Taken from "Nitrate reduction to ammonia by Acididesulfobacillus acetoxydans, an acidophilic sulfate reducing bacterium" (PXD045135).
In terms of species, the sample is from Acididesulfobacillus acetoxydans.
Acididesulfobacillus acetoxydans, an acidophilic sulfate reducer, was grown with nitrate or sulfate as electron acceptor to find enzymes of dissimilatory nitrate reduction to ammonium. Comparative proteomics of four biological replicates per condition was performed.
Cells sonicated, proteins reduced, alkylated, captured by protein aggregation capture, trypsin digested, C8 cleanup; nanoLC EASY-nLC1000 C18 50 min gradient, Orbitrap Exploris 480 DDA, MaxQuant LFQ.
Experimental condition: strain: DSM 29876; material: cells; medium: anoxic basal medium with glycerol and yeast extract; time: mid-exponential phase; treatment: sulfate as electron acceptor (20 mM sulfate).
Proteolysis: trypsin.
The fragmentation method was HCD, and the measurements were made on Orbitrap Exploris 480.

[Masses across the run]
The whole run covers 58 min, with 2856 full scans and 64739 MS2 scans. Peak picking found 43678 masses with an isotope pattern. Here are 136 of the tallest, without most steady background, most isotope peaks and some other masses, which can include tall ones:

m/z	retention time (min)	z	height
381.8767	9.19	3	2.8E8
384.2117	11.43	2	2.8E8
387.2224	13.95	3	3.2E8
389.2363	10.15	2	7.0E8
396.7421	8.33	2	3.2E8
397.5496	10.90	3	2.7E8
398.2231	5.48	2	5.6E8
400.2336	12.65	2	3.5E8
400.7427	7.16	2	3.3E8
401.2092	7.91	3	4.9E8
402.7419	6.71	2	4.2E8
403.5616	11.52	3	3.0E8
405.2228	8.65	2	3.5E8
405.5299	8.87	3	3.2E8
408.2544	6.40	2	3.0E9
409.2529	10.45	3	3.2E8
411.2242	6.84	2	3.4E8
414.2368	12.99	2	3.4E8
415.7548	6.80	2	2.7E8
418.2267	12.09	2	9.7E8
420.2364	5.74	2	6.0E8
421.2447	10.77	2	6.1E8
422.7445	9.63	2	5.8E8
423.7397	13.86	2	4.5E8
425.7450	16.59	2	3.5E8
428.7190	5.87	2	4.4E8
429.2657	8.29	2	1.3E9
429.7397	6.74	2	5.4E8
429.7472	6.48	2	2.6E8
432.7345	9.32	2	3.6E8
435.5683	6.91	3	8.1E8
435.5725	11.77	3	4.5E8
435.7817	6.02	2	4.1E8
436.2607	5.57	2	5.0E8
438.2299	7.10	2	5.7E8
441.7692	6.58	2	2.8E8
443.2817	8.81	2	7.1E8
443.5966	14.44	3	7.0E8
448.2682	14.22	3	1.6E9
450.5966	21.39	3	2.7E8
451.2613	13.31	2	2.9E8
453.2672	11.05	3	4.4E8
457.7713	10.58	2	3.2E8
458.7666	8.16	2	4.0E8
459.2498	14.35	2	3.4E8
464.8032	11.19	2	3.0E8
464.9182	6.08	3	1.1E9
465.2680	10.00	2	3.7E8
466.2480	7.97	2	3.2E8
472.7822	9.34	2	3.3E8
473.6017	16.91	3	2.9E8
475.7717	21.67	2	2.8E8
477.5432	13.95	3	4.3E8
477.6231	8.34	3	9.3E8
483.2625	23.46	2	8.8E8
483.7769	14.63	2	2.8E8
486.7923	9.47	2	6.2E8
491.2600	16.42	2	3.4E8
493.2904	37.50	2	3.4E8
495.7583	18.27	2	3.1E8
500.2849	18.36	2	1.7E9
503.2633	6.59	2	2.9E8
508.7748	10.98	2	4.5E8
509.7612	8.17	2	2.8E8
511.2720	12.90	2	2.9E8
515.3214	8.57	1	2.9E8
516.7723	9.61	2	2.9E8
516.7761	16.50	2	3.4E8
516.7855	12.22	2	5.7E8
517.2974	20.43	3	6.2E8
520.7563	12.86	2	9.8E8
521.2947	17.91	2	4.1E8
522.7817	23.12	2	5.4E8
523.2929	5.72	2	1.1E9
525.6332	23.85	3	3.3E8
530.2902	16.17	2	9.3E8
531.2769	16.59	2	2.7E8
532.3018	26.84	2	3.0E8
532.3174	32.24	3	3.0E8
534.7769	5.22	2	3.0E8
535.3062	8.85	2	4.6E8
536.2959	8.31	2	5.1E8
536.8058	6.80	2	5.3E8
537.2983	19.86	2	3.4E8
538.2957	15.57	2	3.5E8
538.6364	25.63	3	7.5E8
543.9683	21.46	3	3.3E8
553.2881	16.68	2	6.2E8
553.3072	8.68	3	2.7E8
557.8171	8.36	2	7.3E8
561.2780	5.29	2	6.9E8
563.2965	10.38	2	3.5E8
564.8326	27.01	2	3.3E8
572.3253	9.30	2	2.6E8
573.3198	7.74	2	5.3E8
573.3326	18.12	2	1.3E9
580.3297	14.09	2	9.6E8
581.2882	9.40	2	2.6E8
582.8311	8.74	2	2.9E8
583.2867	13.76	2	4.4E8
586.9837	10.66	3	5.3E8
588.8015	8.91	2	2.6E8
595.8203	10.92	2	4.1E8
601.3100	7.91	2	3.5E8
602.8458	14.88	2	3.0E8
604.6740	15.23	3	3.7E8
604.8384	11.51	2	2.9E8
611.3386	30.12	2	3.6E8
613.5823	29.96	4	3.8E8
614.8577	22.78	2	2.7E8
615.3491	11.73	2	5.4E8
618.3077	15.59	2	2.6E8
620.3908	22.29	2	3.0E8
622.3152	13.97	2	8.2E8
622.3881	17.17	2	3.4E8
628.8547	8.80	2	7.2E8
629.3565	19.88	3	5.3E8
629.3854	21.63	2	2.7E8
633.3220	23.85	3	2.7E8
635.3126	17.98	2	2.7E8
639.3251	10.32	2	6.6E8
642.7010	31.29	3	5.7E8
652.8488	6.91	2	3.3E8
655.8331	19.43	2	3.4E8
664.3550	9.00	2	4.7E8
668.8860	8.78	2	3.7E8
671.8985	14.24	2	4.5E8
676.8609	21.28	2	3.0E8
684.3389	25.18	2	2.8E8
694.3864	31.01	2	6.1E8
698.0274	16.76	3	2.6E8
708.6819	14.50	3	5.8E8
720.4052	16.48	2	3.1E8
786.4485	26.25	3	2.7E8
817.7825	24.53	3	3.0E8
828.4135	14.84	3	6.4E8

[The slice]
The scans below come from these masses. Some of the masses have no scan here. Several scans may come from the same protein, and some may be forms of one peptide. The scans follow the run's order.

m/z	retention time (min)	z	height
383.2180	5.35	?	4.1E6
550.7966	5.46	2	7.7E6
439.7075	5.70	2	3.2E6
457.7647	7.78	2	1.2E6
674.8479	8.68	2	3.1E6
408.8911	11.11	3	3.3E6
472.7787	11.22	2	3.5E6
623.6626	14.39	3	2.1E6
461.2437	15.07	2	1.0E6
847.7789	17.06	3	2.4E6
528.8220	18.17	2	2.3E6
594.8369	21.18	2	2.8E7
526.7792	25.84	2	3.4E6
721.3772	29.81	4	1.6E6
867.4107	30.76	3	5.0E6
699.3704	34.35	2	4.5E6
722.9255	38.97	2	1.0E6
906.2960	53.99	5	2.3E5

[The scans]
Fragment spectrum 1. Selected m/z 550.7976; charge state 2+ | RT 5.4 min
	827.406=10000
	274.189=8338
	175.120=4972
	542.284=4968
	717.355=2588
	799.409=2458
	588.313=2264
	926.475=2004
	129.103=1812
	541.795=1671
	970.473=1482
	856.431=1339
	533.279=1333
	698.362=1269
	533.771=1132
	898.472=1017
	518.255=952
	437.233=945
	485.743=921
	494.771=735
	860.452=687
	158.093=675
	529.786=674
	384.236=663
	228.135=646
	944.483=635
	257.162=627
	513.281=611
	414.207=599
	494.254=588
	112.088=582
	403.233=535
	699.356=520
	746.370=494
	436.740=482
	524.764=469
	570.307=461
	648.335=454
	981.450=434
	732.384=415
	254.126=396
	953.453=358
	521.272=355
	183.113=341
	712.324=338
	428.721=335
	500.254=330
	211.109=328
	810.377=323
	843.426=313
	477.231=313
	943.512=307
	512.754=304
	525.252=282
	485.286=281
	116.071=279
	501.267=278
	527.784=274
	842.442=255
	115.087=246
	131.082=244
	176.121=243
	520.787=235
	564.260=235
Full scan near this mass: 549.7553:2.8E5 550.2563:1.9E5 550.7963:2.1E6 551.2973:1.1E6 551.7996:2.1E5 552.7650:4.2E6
Explained peaks:
175.120 y(1) +R
274.189 y(2) +V
403.233 y(3) +E
588.313 y(5) +GQ
717.355 y(6) +E
437.233 y(7)(2+) +R
494.254 y(8)(2+) +N
228.135 b(2) +LN
384.236 b(3) +R
513.281 b(4) +E
570.307 b(5) +G
698.362 b(6) +Q
827.406 b(7) +E
414.207 b(7)(2+)
926.475 b(8) +V
158.093 y(1)-NH3
257.162 y(2)-NH3
856.431 y(7)-NH3
428.721 y(7)-NH3(2+)
970.473 y(8)-NH3
485.743 y(8)-NH3(2+)
211.109 b(2)-NH3
810.377 b(7)-NH3
485.286 a(4)
799.409 a(7)
541.795 precursor-H2O(2+)
542.284 precursor-NH3(2+)
112.088 imm. R-NH3
176.121 y(1) M+1
Leading candidate: LNREGQEVR
ID confidence: firm

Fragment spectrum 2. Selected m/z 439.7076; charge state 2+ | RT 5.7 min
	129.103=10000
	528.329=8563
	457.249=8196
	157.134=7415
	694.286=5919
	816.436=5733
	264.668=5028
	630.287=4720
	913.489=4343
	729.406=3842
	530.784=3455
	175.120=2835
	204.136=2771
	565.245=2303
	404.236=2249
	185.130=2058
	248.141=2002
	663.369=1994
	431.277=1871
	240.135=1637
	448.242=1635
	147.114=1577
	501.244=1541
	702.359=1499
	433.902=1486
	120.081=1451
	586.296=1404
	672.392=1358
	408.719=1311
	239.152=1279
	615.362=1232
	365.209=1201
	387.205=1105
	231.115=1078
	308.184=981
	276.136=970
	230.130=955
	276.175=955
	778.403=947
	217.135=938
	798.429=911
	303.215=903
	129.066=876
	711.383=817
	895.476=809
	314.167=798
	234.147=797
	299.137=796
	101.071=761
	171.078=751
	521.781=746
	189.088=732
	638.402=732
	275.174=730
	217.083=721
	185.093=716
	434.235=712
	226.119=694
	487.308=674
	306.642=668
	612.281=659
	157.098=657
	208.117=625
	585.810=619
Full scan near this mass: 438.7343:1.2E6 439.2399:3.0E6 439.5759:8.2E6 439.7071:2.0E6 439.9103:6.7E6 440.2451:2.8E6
Explained peaks:
175.120 y(1) +R
565.245 y(5)
694.286 y(6) +E
185.130 b(2) +AI
501.244 y(5)-CH4SO
630.287 y(6)-CH4SO
157.134 a(2)
Leading candidate: AIEGM[+15.9949]GER
ID confidence: good
Likely interfering peptide: KQFPSGGSPQKR (3+, m/z 439.58): y(2) 303.215, y(3) 431.277, y(4) 528.329, y(5) 615.362, b(7) 702.359, y(7) 729.406, y(8) 816.436, y(9) 913.489

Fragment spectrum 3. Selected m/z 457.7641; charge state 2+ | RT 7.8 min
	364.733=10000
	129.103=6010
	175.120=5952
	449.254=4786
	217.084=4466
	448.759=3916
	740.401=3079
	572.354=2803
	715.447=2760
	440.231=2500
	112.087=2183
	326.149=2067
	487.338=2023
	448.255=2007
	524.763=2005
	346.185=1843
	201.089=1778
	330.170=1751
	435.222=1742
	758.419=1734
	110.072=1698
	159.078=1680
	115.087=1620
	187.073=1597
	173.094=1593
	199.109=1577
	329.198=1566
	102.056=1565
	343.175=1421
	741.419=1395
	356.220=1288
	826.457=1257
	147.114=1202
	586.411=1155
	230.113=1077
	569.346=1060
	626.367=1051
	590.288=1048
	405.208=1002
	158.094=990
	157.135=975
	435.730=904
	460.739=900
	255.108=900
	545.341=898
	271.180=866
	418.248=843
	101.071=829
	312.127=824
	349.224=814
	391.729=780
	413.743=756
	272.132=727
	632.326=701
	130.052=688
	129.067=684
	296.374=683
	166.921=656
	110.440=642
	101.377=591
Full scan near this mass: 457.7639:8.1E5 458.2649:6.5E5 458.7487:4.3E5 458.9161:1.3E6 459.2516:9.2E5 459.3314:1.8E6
Explained peaks:
175.120 y(1) +R
346.185 y(3) +GN
572.354 y(5) +IL
364.733 y(6)(2+) +R
187.073 b(2) +AD
343.175 b(3) +R
569.346 b(5) +IL
626.367 b(6) +G
158.094 y(1)-NH3
356.220 y(6)-NH3(2+)
826.457 y(7)-NH3
326.149 b(3)-NH3
159.078 a(2)
448.759 precursor-H2O(2+)
449.254 precursor-NH3(2+)
112.087 imm. R-NH3
Leading candidate: ADRILGNR
ID confidence: firm
Likely interfering peptide: AEEVAKLR (2+, m/z 458.27): b(2) 201.089, y(4) 487.338, y(5) 586.411, y(6) 715.447, b(7) 741.419

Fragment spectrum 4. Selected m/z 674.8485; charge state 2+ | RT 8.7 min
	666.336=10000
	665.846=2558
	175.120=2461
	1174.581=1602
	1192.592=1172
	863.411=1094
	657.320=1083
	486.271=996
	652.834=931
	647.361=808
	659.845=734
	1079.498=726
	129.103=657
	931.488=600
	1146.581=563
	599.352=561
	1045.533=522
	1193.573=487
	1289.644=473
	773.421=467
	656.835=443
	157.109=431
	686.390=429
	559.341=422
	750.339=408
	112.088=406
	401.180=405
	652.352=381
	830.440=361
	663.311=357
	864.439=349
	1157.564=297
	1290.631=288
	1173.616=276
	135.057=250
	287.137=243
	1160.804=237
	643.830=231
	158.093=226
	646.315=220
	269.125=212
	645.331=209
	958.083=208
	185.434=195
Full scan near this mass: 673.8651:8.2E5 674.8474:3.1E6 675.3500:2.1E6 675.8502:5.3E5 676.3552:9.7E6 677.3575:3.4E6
Explained peaks:
175.120 y(1) +R
663.311 y(6)
750.339 y(7) +S
863.411 y(8) +L
1079.498 y(10) +SE
1192.592 y(11) +L
486.271 b(4)
599.352 b(5) +L
686.390 b(6) +S
773.421 b(7) +S
830.440 b(8) +G
931.488 b(9) +T
1045.533 b(10) +N
1174.581 b(11) +E
157.109 y(1)-H2O
158.093 y(1)-NH3
287.137 y(2)-NH3
401.180 y(3)-NH3
1157.564 b(11)-NH3
1146.581 a(11)
665.846 precursor-H2O(2+)
666.336 precursor-NH3(2+)
112.088 imm. R-NH3
Leading candidate: RLSELSSGTNER
ID confidence: firm

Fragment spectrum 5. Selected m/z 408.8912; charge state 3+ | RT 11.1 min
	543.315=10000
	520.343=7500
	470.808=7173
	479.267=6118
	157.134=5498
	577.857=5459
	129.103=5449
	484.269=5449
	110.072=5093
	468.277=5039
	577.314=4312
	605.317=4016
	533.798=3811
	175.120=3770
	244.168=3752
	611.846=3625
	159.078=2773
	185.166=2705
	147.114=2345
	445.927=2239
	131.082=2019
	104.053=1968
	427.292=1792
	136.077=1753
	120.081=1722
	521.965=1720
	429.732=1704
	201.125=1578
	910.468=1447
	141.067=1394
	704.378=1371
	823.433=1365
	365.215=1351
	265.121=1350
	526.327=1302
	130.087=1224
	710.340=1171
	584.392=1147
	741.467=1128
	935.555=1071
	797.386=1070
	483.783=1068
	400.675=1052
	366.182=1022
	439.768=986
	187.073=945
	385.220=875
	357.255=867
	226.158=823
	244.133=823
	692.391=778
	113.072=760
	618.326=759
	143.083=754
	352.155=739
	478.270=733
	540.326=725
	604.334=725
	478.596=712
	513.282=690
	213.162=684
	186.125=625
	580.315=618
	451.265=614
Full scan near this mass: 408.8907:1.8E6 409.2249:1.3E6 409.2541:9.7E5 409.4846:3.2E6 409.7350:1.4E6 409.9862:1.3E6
Explained peaks:
147.114 y(1) +K
244.168 y(2) +P
357.255 y(3) +L
741.467 y(6) +LRD
439.768 y(7)(2+) +H
935.555 y(8) +G
468.277 y(8)(2+)
533.798 y(9)(2+) +M
577.314 y(10)(2+) +S
159.078 b(2) +AS
129.103 y(1)-H2O
130.087 y(1)-NH3
226.158 y(2)-H2O
141.067 b(2)-H2O
131.082 a(2)
385.220 LRD internal
104.053 imm. M
110.072 imm. H
Leading candidate: ASMGHLRDLPK
ID confidence: firm

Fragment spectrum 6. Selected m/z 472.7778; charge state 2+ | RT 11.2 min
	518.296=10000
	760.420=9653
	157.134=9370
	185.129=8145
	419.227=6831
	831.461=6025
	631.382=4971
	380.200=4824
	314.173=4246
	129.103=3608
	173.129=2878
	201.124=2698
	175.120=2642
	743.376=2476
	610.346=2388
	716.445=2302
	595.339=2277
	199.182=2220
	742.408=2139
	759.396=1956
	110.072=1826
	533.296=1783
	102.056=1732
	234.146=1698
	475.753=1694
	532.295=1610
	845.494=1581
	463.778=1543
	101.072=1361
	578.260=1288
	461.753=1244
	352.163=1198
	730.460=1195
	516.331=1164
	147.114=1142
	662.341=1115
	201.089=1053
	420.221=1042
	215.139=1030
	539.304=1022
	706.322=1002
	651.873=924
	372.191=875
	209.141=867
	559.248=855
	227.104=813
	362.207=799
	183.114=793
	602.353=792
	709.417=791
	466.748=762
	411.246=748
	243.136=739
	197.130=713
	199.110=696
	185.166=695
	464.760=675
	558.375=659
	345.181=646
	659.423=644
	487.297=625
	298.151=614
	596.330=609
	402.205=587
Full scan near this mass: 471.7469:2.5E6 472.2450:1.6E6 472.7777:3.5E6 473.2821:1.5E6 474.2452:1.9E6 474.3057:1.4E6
Explained peaks:
147.114 y(1) +K
234.146 y(2) +S
362.207 y(3) +Q
419.227 y(4) +G
518.296 y(5) +V
631.382 y(6) +I
760.420 y(7) +E
831.461 y(8) +A
185.129 b(2) +LA
314.173 b(3) +E
129.103 y(1)-H2O
345.181 y(3)-NH3
402.205 y(4)-NH3
742.408 y(7)-H2O
157.134 a(2)
201.089 AE internal
215.139 EI-CO internal
243.136 EI internal
372.191 VGQS internal
101.072 imm. Q
102.056 imm. E
Leading candidate: LAEIVGQSK
ID confidence: firm
Likely interfering peptide: HVDPEQVAQHVR (3+, m/z 472.25): y(1) 175.120, b(3) 352.163, y(3) 411.246, y(4) 539.304, b(5) 578.260, y(5) 610.346, b(6) 706.322, y(6) 709.417

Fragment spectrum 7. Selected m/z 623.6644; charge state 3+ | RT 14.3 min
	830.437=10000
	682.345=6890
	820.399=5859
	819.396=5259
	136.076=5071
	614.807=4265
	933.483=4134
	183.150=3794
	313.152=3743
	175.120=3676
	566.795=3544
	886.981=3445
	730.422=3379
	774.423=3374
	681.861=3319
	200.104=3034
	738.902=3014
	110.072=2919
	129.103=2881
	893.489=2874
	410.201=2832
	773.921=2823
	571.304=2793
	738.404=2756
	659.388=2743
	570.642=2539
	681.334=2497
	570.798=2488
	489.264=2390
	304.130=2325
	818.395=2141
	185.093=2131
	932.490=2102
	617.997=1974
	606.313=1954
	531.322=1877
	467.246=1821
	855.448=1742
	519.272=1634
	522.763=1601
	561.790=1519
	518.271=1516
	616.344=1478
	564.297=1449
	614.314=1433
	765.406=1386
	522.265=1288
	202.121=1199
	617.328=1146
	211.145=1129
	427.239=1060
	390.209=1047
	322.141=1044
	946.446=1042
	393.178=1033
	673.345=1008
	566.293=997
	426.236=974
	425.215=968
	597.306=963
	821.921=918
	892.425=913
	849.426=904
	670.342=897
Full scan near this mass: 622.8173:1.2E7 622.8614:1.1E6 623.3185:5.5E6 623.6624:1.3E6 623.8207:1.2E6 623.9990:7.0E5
Explained peaks:
175.120 y(1) +R
616.344 y(10)(2+)
681.861 y(11)(2+) +M
738.404 y(12)(2+) +L
773.921 y(13)(2+) +A
855.448 y(14)(2+) +Y
570.642 y(14)(3+)
322.141 b(3) +GTY
393.178 b(4) +A
673.345 y(11)-NH3(2+)
765.406 y(13)-NH3(2+)
304.130 b(3)-H2O
617.328 precursor-H2O(3+)
136.076 imm. Y
738.902 y(12)(2+) M+1
774.423 y(13)(2+) M+1
Leading candidate: GTYALMGRPGFEEKRR as its M+1 isotope
ID confidence: good

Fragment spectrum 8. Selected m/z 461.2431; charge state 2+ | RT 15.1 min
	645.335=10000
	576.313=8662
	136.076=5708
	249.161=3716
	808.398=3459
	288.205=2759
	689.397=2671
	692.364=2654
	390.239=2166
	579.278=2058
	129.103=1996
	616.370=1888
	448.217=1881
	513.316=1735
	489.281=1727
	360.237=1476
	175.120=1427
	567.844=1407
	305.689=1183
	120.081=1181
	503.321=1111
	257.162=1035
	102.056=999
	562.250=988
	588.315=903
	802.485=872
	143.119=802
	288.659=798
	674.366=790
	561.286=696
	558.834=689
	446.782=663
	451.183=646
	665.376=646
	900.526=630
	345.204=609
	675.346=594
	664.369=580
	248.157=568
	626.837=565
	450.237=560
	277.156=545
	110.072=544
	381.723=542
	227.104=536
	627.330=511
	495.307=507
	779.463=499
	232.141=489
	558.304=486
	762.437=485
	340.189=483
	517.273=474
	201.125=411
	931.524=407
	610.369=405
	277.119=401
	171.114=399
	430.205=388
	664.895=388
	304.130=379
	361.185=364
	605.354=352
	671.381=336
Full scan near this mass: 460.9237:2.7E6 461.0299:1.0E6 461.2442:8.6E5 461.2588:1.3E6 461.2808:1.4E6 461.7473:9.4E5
Explained peaks:
175.120 y(1) +R
288.205 y(2) +L
517.273 y(4) +ND
588.315 y(5) +A
645.335 y(6) +G
808.398 y(7) +Y
277.156 b(2) +LY
249.161 a(2)
136.076 imm. Y
Leading candidate: LYGANDLR
ID confidence: firm
Likely interfering peptide: KSSFELLSEGRK (3+, m/z 460.92): y(3) 360.237, b(4) 450.237, y(4) 489.281, y(5) 576.313, b(5) 579.278, y(6) 689.397, b(6) 692.364, y(7) 802.485, y(8) 931.524

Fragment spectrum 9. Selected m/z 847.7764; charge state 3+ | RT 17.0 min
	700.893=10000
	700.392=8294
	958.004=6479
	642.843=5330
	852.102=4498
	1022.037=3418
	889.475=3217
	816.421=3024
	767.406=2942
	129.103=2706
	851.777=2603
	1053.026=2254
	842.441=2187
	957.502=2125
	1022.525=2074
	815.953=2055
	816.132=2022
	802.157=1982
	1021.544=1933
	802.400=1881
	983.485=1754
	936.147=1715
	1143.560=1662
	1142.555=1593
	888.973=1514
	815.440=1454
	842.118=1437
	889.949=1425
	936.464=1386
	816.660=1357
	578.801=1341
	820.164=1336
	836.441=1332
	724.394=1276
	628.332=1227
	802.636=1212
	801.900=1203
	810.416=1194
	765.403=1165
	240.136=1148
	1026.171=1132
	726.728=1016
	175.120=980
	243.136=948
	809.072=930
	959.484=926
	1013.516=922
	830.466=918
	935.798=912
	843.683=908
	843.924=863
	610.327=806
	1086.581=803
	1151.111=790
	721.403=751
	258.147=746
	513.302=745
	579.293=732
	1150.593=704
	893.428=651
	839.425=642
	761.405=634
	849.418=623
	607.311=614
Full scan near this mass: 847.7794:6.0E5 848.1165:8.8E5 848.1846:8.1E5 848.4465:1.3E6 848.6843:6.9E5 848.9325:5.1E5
Explained peaks:
175.120 y(1) +R
700.392 y(12)(2+)
815.440 y(14)(2+) +TE
888.973 y(15)(2+) +F
957.502 y(16)(2+) +H
1021.544 y(17)(2+) +Q
243.136 b(2) +LE
628.332 b(5) +EKQ
765.403 b(6) +H
1013.516 b(8) +FT
1142.555 b(9) +E
610.327 b(5)-H2O
983.485 b(16)-NH3(2+)
700.893 y(12)(2+) M+1
889.475 y(15)(2+) M+1
1022.037 y(17)(2+) M+1
1143.560 b(9) M+1
Leading candidate: LEEKQHFTEPPPRYTEATLVR
ID confidence: good

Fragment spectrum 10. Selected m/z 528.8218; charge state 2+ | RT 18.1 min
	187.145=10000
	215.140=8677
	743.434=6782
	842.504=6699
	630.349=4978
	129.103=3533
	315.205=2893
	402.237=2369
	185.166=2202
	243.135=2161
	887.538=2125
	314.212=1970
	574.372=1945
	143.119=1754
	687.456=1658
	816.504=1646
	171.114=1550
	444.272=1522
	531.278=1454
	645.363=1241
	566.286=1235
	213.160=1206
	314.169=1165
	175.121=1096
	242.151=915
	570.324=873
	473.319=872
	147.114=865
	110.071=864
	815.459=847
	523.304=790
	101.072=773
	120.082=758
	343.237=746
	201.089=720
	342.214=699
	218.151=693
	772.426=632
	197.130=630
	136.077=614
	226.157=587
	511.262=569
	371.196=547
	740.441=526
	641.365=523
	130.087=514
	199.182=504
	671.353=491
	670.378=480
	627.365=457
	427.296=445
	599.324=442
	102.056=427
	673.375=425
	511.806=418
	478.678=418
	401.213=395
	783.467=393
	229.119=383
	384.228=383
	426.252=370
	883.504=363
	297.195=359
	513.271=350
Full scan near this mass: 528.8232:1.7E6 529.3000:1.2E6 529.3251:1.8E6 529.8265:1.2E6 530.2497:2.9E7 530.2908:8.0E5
Explained peaks:
147.114 y(1) +K
218.151 y(2) +A
315.205 y(3) +P
402.237 y(4) +S
531.278 y(5) +E
630.349 y(6) +V
743.434 y(7) +I
842.504 y(8) +V
215.140 b(2) +TL
314.212 b(3) +V
427.296 b(4) +I
129.103 y(1)-H2O
130.087 y(1)-NH3
297.195 y(3)-H2O
384.228 y(4)-H2O
513.271 y(5)-H2O
197.130 b(2)-H2O
187.145 a(2)
185.166 LV-CO internal
213.160 LV internal
229.119 VE internal
102.056 imm. E
Leading candidate: TLVIVESPAK
ID confidence: firm

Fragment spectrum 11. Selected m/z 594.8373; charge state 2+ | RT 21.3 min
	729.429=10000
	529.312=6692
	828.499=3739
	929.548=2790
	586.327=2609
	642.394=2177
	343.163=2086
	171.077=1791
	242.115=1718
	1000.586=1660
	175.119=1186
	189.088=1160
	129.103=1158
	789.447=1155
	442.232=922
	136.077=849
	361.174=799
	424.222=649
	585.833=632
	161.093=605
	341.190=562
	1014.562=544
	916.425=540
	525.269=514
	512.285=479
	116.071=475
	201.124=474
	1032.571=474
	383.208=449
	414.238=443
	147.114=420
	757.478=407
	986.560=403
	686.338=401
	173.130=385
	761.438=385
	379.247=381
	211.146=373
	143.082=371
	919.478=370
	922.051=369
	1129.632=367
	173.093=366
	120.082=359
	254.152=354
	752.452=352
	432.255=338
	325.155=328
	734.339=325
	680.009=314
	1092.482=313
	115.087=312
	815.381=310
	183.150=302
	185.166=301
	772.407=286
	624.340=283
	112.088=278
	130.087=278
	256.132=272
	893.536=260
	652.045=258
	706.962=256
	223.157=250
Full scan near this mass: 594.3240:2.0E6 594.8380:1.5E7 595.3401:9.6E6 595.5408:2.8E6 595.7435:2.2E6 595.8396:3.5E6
Explained peaks:
175.119 y(1) +R
432.255 y(4) +LSG
529.312 y(5) +P
642.394 y(6) +L
729.429 y(7) +S
828.499 y(8) +V
929.548 y(9) +T
1000.586 y(10) +A
189.088 b(2) +ST
361.174 b(4) +AT
1014.562 b(11)
512.285 y(5)-NH3
171.077 b(2)-H2O
242.115 b(3)-H2O
343.163 b(4)-H2O
442.232 b(5)-H2O
161.093 a(2)
986.560 a(11)
585.833 precursor-H2O(2+)
586.327 precursor-NH3(2+)
173.093 TA internal
173.130 TV-CO internal
183.150 LP-CO internal
201.124 TV internal
211.146 LP internal
112.088 imm. R-NH3
Leading candidate: STATVSLPLSGR
ID confidence: firm
Likely interfering peptide: KHIPIYLTEDMVGHK (3+, m/z 594.32): y(1) 147.114, b(3) 379.247, b(6) 752.452, y(7) 815.381, y(8) 916.425

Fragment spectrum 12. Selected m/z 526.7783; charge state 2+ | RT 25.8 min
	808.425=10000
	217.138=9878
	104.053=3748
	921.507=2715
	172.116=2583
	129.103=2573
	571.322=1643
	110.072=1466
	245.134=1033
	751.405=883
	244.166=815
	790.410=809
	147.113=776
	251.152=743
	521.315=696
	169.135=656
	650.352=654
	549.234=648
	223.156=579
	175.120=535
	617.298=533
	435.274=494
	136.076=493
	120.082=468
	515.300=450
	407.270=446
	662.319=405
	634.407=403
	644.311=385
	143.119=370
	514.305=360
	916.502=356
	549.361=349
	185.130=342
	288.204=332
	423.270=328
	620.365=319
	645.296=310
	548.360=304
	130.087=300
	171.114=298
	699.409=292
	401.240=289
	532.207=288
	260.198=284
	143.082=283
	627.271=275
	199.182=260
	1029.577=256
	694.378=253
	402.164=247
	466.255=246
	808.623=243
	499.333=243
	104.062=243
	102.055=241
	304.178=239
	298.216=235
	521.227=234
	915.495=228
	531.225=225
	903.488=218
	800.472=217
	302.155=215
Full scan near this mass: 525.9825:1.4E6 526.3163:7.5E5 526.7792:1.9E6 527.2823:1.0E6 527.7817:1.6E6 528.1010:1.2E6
Explained peaks:
147.113 y(1) +K
260.198 y(2) +L
407.270 y(3) +F
521.315 y(4) +N
650.352 y(5) +E
751.405 y(6) +T
808.425 y(7) +G
921.507 y(8) +L
245.134 b(2) +ML
302.155 b(3) +G
129.103 y(1)-H2O
130.087 y(1)-NH3
790.410 y(7)-H2O
903.488 y(8)-H2O
217.138 a(2)
143.119 LG-CO internal
171.114 LG internal
402.164 GTEN internal
102.055 imm. E
104.053 imm. M
120.082 imm. F
Leading candidate: MLGTENFLK
ID confidence: firm
Likely interfering peptide: HLALILDTKGPEIR (3+, m/z 525.98): y(1) 175.120, b(2) 251.152, y(2) 288.204, b(4) 435.274, y(4) 514.305, b(5) 548.360, y(5) 571.322, y(7) 800.472, y(8) 915.495

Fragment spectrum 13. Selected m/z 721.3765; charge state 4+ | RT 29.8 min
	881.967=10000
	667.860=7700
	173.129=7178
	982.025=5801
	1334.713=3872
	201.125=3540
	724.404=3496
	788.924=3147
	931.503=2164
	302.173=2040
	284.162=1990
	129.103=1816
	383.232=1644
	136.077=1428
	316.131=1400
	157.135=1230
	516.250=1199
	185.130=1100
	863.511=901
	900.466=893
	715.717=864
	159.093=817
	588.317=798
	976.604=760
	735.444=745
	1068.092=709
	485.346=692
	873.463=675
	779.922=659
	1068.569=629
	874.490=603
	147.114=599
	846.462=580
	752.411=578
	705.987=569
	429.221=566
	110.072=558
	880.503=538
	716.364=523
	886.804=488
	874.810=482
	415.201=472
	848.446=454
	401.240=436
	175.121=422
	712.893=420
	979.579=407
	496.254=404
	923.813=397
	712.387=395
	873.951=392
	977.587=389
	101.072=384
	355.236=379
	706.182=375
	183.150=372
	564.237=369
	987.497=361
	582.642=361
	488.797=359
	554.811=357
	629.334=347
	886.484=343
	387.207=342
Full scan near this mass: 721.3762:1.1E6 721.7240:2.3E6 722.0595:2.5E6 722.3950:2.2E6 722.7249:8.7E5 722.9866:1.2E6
Explained peaks:
147.114 y(1) +K
485.346 y(4) +PKL
735.444 y(6) +SY
863.511 y(7) +Q
976.604 y(8) +L
488.797 y(8)(2+)
1068.092 y(19)(2+)
712.387 y(19)(3+)
923.813 y(25)(3+)
185.130 b(2) +IA
129.103 y(1)-H2O
846.462 y(7)-NH3
387.207 b(4)-H2O
157.135 a(2)
101.072 imm. Q
136.077 imm. Y
Leading candidate: IAYGDDLPDKSTSETEALLQSYPKLK
ID confidence: good
Likely interfering peptide: TVTVWEIPEEVKQKYASR (3+, m/z 721.72): y(1) 175.121, b(2) 201.125, b(3) 302.173, b(4) 401.240, y(4) 496.254, b(6) 716.364, y(6) 752.411, y(7) 880.503, y(8) 979.579, y(11) 1334.713

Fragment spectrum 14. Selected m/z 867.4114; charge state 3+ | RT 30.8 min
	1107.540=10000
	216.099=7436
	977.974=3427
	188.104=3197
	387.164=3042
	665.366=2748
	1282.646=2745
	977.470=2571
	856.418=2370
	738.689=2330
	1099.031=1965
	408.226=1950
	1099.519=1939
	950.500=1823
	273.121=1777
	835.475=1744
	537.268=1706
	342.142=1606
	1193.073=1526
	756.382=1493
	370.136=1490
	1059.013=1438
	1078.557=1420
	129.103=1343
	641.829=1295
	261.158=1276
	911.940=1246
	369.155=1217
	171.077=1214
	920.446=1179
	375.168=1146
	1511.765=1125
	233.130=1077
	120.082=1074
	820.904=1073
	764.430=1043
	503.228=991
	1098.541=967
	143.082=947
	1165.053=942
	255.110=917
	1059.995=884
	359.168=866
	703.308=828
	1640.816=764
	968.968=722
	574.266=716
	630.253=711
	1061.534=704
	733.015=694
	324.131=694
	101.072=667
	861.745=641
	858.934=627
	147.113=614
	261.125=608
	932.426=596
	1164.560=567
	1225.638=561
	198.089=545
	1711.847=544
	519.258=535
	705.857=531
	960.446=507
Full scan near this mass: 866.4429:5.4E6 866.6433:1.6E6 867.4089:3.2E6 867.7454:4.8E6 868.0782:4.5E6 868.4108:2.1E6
Explained peaks:
147.113 y(1) +K
261.158 y(3) +GG
408.226 y(4) +F
537.268 y(5) +E
665.366 y(6) +K
764.430 y(7) +V
835.475 y(8) +A
950.500 y(9) +D
1078.557 y(10) +Q
1225.638 y(11) +F
1282.646 y(12) +G
641.829 y(12)(2+)
705.857 y(13)(2+) +Q
1511.765 y(14) +T
756.382 y(14)(2+)
1640.816 y(15) +E
820.904 y(15)(2+)
1711.847 y(16) +A
856.418 y(16)(2+)
920.446 y(17)(2+) +Q
977.470 y(18)(2+) +N
1059.013 y(19)(2+) +Y
1107.540 y(20)(2+) +P
1164.560 y(21)(2+) +N
1193.073 y(22)(2+) +G
216.099 b(2) +NT
273.121 b(3) +G
387.164 b(4) +N
129.103 y(1)-H2O
519.258 y(5)-H2O
1061.534 y(10)-NH3
911.940 y(17)-NH3(2+)
968.968 y(18)-NH3(2+)
1098.541 y(20)-H2O(2+)
1099.031 y(20)-NH3(2+)
198.089 b(2)-H2O
255.110 b(3)-H2O
369.155 b(4)-H2O
370.136 b(4)-NH3
630.253 b(6)-NH3
188.104 a(2)
359.168 a(4)
861.745 precursor-NH3(3+)
233.130 PY-CO internal
261.125 PY internal
375.168 NPY internal
503.228 PYNQ internal
574.266 PYNQA internal
703.308 PYNQAE internal
101.072 imm. Q
120.082 imm. F
977.974 y(18)(2+) M+1
1165.053 y(21)(2+) M+1
Leading candidate: NTGNPYNQAETQGFQDAVKEFGGK
ID confidence: firm

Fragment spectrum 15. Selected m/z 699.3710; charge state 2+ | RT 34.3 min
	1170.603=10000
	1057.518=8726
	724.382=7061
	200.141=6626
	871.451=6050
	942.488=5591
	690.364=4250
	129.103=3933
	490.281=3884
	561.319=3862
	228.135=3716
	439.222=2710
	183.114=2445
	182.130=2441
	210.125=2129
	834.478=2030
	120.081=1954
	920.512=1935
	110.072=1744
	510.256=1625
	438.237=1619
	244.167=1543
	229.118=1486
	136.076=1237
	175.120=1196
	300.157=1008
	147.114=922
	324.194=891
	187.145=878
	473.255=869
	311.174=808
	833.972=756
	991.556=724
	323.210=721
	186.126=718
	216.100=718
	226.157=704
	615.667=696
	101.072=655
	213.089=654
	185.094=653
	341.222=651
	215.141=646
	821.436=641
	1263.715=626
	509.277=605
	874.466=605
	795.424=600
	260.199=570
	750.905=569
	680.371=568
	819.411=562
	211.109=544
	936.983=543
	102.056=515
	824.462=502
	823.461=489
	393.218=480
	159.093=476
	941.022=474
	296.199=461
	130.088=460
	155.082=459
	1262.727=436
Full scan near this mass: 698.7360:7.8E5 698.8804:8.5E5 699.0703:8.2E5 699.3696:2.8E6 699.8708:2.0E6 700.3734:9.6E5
Explained peaks:
175.120 y(1) +R
490.281 y(4) +PFA
561.319 y(5) +A
724.382 y(6) +Y
871.451 y(7) +F
942.488 y(8) +A
1057.518 y(9) +D
1170.603 y(10) +I
228.135 b(2) +QV
341.222 b(3) +I
473.255 y(4)-NH3
210.125 b(2)-H2O
211.109 b(2)-NH3
323.210 b(3)-H2O
324.194 b(3)-NH3
438.237 b(4)-H2O
439.222 b(4)-NH3
509.277 b(5)-H2O
510.256 b(5)-NH3
819.411 b(7)-H2O
101.072 a(1)
200.141 a(2)
690.364 precursor-H2O(2+)
229.118 ID internal
300.157 IDA internal
120.081 imm. F
136.076 imm. Y
Leading candidate: QVIDAFYAPFAR
ID confidence: firm

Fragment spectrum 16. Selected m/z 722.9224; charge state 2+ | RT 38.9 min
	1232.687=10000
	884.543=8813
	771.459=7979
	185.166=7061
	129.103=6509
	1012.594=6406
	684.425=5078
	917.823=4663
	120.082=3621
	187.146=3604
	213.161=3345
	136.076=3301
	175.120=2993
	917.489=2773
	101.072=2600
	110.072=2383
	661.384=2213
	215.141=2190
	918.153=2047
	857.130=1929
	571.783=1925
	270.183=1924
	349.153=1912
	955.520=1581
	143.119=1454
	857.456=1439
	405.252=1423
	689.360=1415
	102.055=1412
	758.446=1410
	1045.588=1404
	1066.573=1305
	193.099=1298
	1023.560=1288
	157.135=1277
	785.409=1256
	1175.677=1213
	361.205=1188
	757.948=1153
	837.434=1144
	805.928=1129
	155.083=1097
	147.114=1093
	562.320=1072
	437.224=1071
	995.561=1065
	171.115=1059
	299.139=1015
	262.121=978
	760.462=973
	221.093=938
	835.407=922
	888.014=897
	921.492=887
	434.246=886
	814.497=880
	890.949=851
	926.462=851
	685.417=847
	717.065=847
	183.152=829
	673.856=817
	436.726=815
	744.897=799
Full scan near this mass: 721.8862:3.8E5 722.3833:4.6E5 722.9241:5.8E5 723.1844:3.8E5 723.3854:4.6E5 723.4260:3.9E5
Explained peaks:
175.120 y(1) +R
361.205 y(2) +W
684.425 y(5) +PLL
771.459 y(6) +S
884.543 y(7) +L
1012.594 y(8) +Q
1175.677 y(9) +Y
1232.687 y(10) +G
213.161 b(2) +LV
270.183 b(3) +G
185.166 a(2)
193.099 GY-CO internal
221.093 GY internal
349.153 GYQ internal
101.072 imm. Q
136.076 imm. Y
Leading candidate: LVGYQLSPLLWR
ID confidence: firm

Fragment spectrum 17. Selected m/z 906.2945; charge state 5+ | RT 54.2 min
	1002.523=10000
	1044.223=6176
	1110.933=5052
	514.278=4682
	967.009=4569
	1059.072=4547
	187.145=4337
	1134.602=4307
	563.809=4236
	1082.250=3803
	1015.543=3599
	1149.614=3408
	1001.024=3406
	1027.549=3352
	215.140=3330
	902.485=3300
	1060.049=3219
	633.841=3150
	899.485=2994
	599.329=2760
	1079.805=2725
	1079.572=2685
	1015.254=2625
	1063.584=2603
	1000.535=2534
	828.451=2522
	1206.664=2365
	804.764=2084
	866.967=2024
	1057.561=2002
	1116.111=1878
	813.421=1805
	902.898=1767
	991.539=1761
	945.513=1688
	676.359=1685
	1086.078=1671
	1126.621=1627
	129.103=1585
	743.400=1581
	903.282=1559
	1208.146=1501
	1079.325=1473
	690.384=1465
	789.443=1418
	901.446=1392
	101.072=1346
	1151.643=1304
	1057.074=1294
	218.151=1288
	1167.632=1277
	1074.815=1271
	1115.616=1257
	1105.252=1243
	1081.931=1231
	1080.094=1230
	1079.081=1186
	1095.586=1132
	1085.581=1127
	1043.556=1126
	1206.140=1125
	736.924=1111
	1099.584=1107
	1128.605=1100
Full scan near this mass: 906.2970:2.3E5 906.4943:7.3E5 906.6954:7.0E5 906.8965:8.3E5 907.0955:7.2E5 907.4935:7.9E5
Explained peaks: nothing assigned
Leading candidate: not identified

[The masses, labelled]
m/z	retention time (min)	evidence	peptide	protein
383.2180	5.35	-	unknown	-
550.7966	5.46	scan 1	LNREGQEVR	pgi
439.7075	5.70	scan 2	AIEGM[+15.9949]GER	pgi
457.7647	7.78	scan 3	ADRILGNR	DNA repair protein RadA (A0A8S0WLK2)
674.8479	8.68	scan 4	RLSELSSGTNER	DNA repair protein RadA (A0A8S0WLK2)
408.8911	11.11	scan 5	ASMGHLRDLPK	topA
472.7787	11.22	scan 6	LAEIVGQSK	Alcohol dehydrogenase GroES-like domain protein (A0A8S0X4K0)
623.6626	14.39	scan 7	GTYALMGRPGFEEKRR as its M+1 isotope	pgi
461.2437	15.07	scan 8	LYGANDLR	Alcohol dehydrogenase GroES-like domain protein (A0A8S0X4K0)
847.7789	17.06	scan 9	LEEKQHFTEPPPRYTEATLVR	topA
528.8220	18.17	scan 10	TLVIVESPAK	topA
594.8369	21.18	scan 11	STATVSLPLSGR	5TM C-terminal transporter carbon starvation CstA (A0A8S0W7A3)
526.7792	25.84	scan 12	MLGTENFLK	pgi
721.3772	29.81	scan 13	IAYGDDLPDKSTSETEALLQSYPKLK	Rhamnose ABC transporter, rhamnose-binding protein (A0A8S0Y2X0)
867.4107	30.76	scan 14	NTGNPYNQAETQGFQDAVKEFGGK	Rhamnose ABC transporter, rhamnose-binding protein (A0A8S0Y2X0)
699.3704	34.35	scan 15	QVIDAFYAPFAR	topA
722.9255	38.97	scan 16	LVGYQLSPLLWR	topA
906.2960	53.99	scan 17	unknown	-

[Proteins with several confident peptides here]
- Scans 1, 2, 7 and 12: 4 peptides of Glucose-6-phosphate isomerase (pgi, A0A8S0XBH7). These scans cover residues 1-9, 302-310 and 441-464 of its 468 residues.
- Scans 3 and 4: 2 peptides of DNA repair protein RadA (DEACI_0693, A0A8S0WLK2). These scans cover residues 175-186 and 252-259 of its 578 residues.
- Scans 5, 9, 10, 15 and 16: 5 peptides of DNA topoisomerase 1 (topA, A0A8S0X0G0). These scans cover residues 4-13, 29-39, 145-156, 450-470 and 548-559 of its 700 residues.
- Scans 6 and 8: 2 peptides of Alcohol dehydrogenase GroES-like domain protein (DEACI_1493, A0A8S0X4K0). These scans cover residues 8-15 and 394-402 of its 418 residues.
- Scans 13 and 14: 2 peptides of Rhamnose ABC transporter, rhamnose-binding protein (DEACI_1981, A0A8S0Y2X0). These scans cover residues 55-78 and 209-234 of its 355 residues.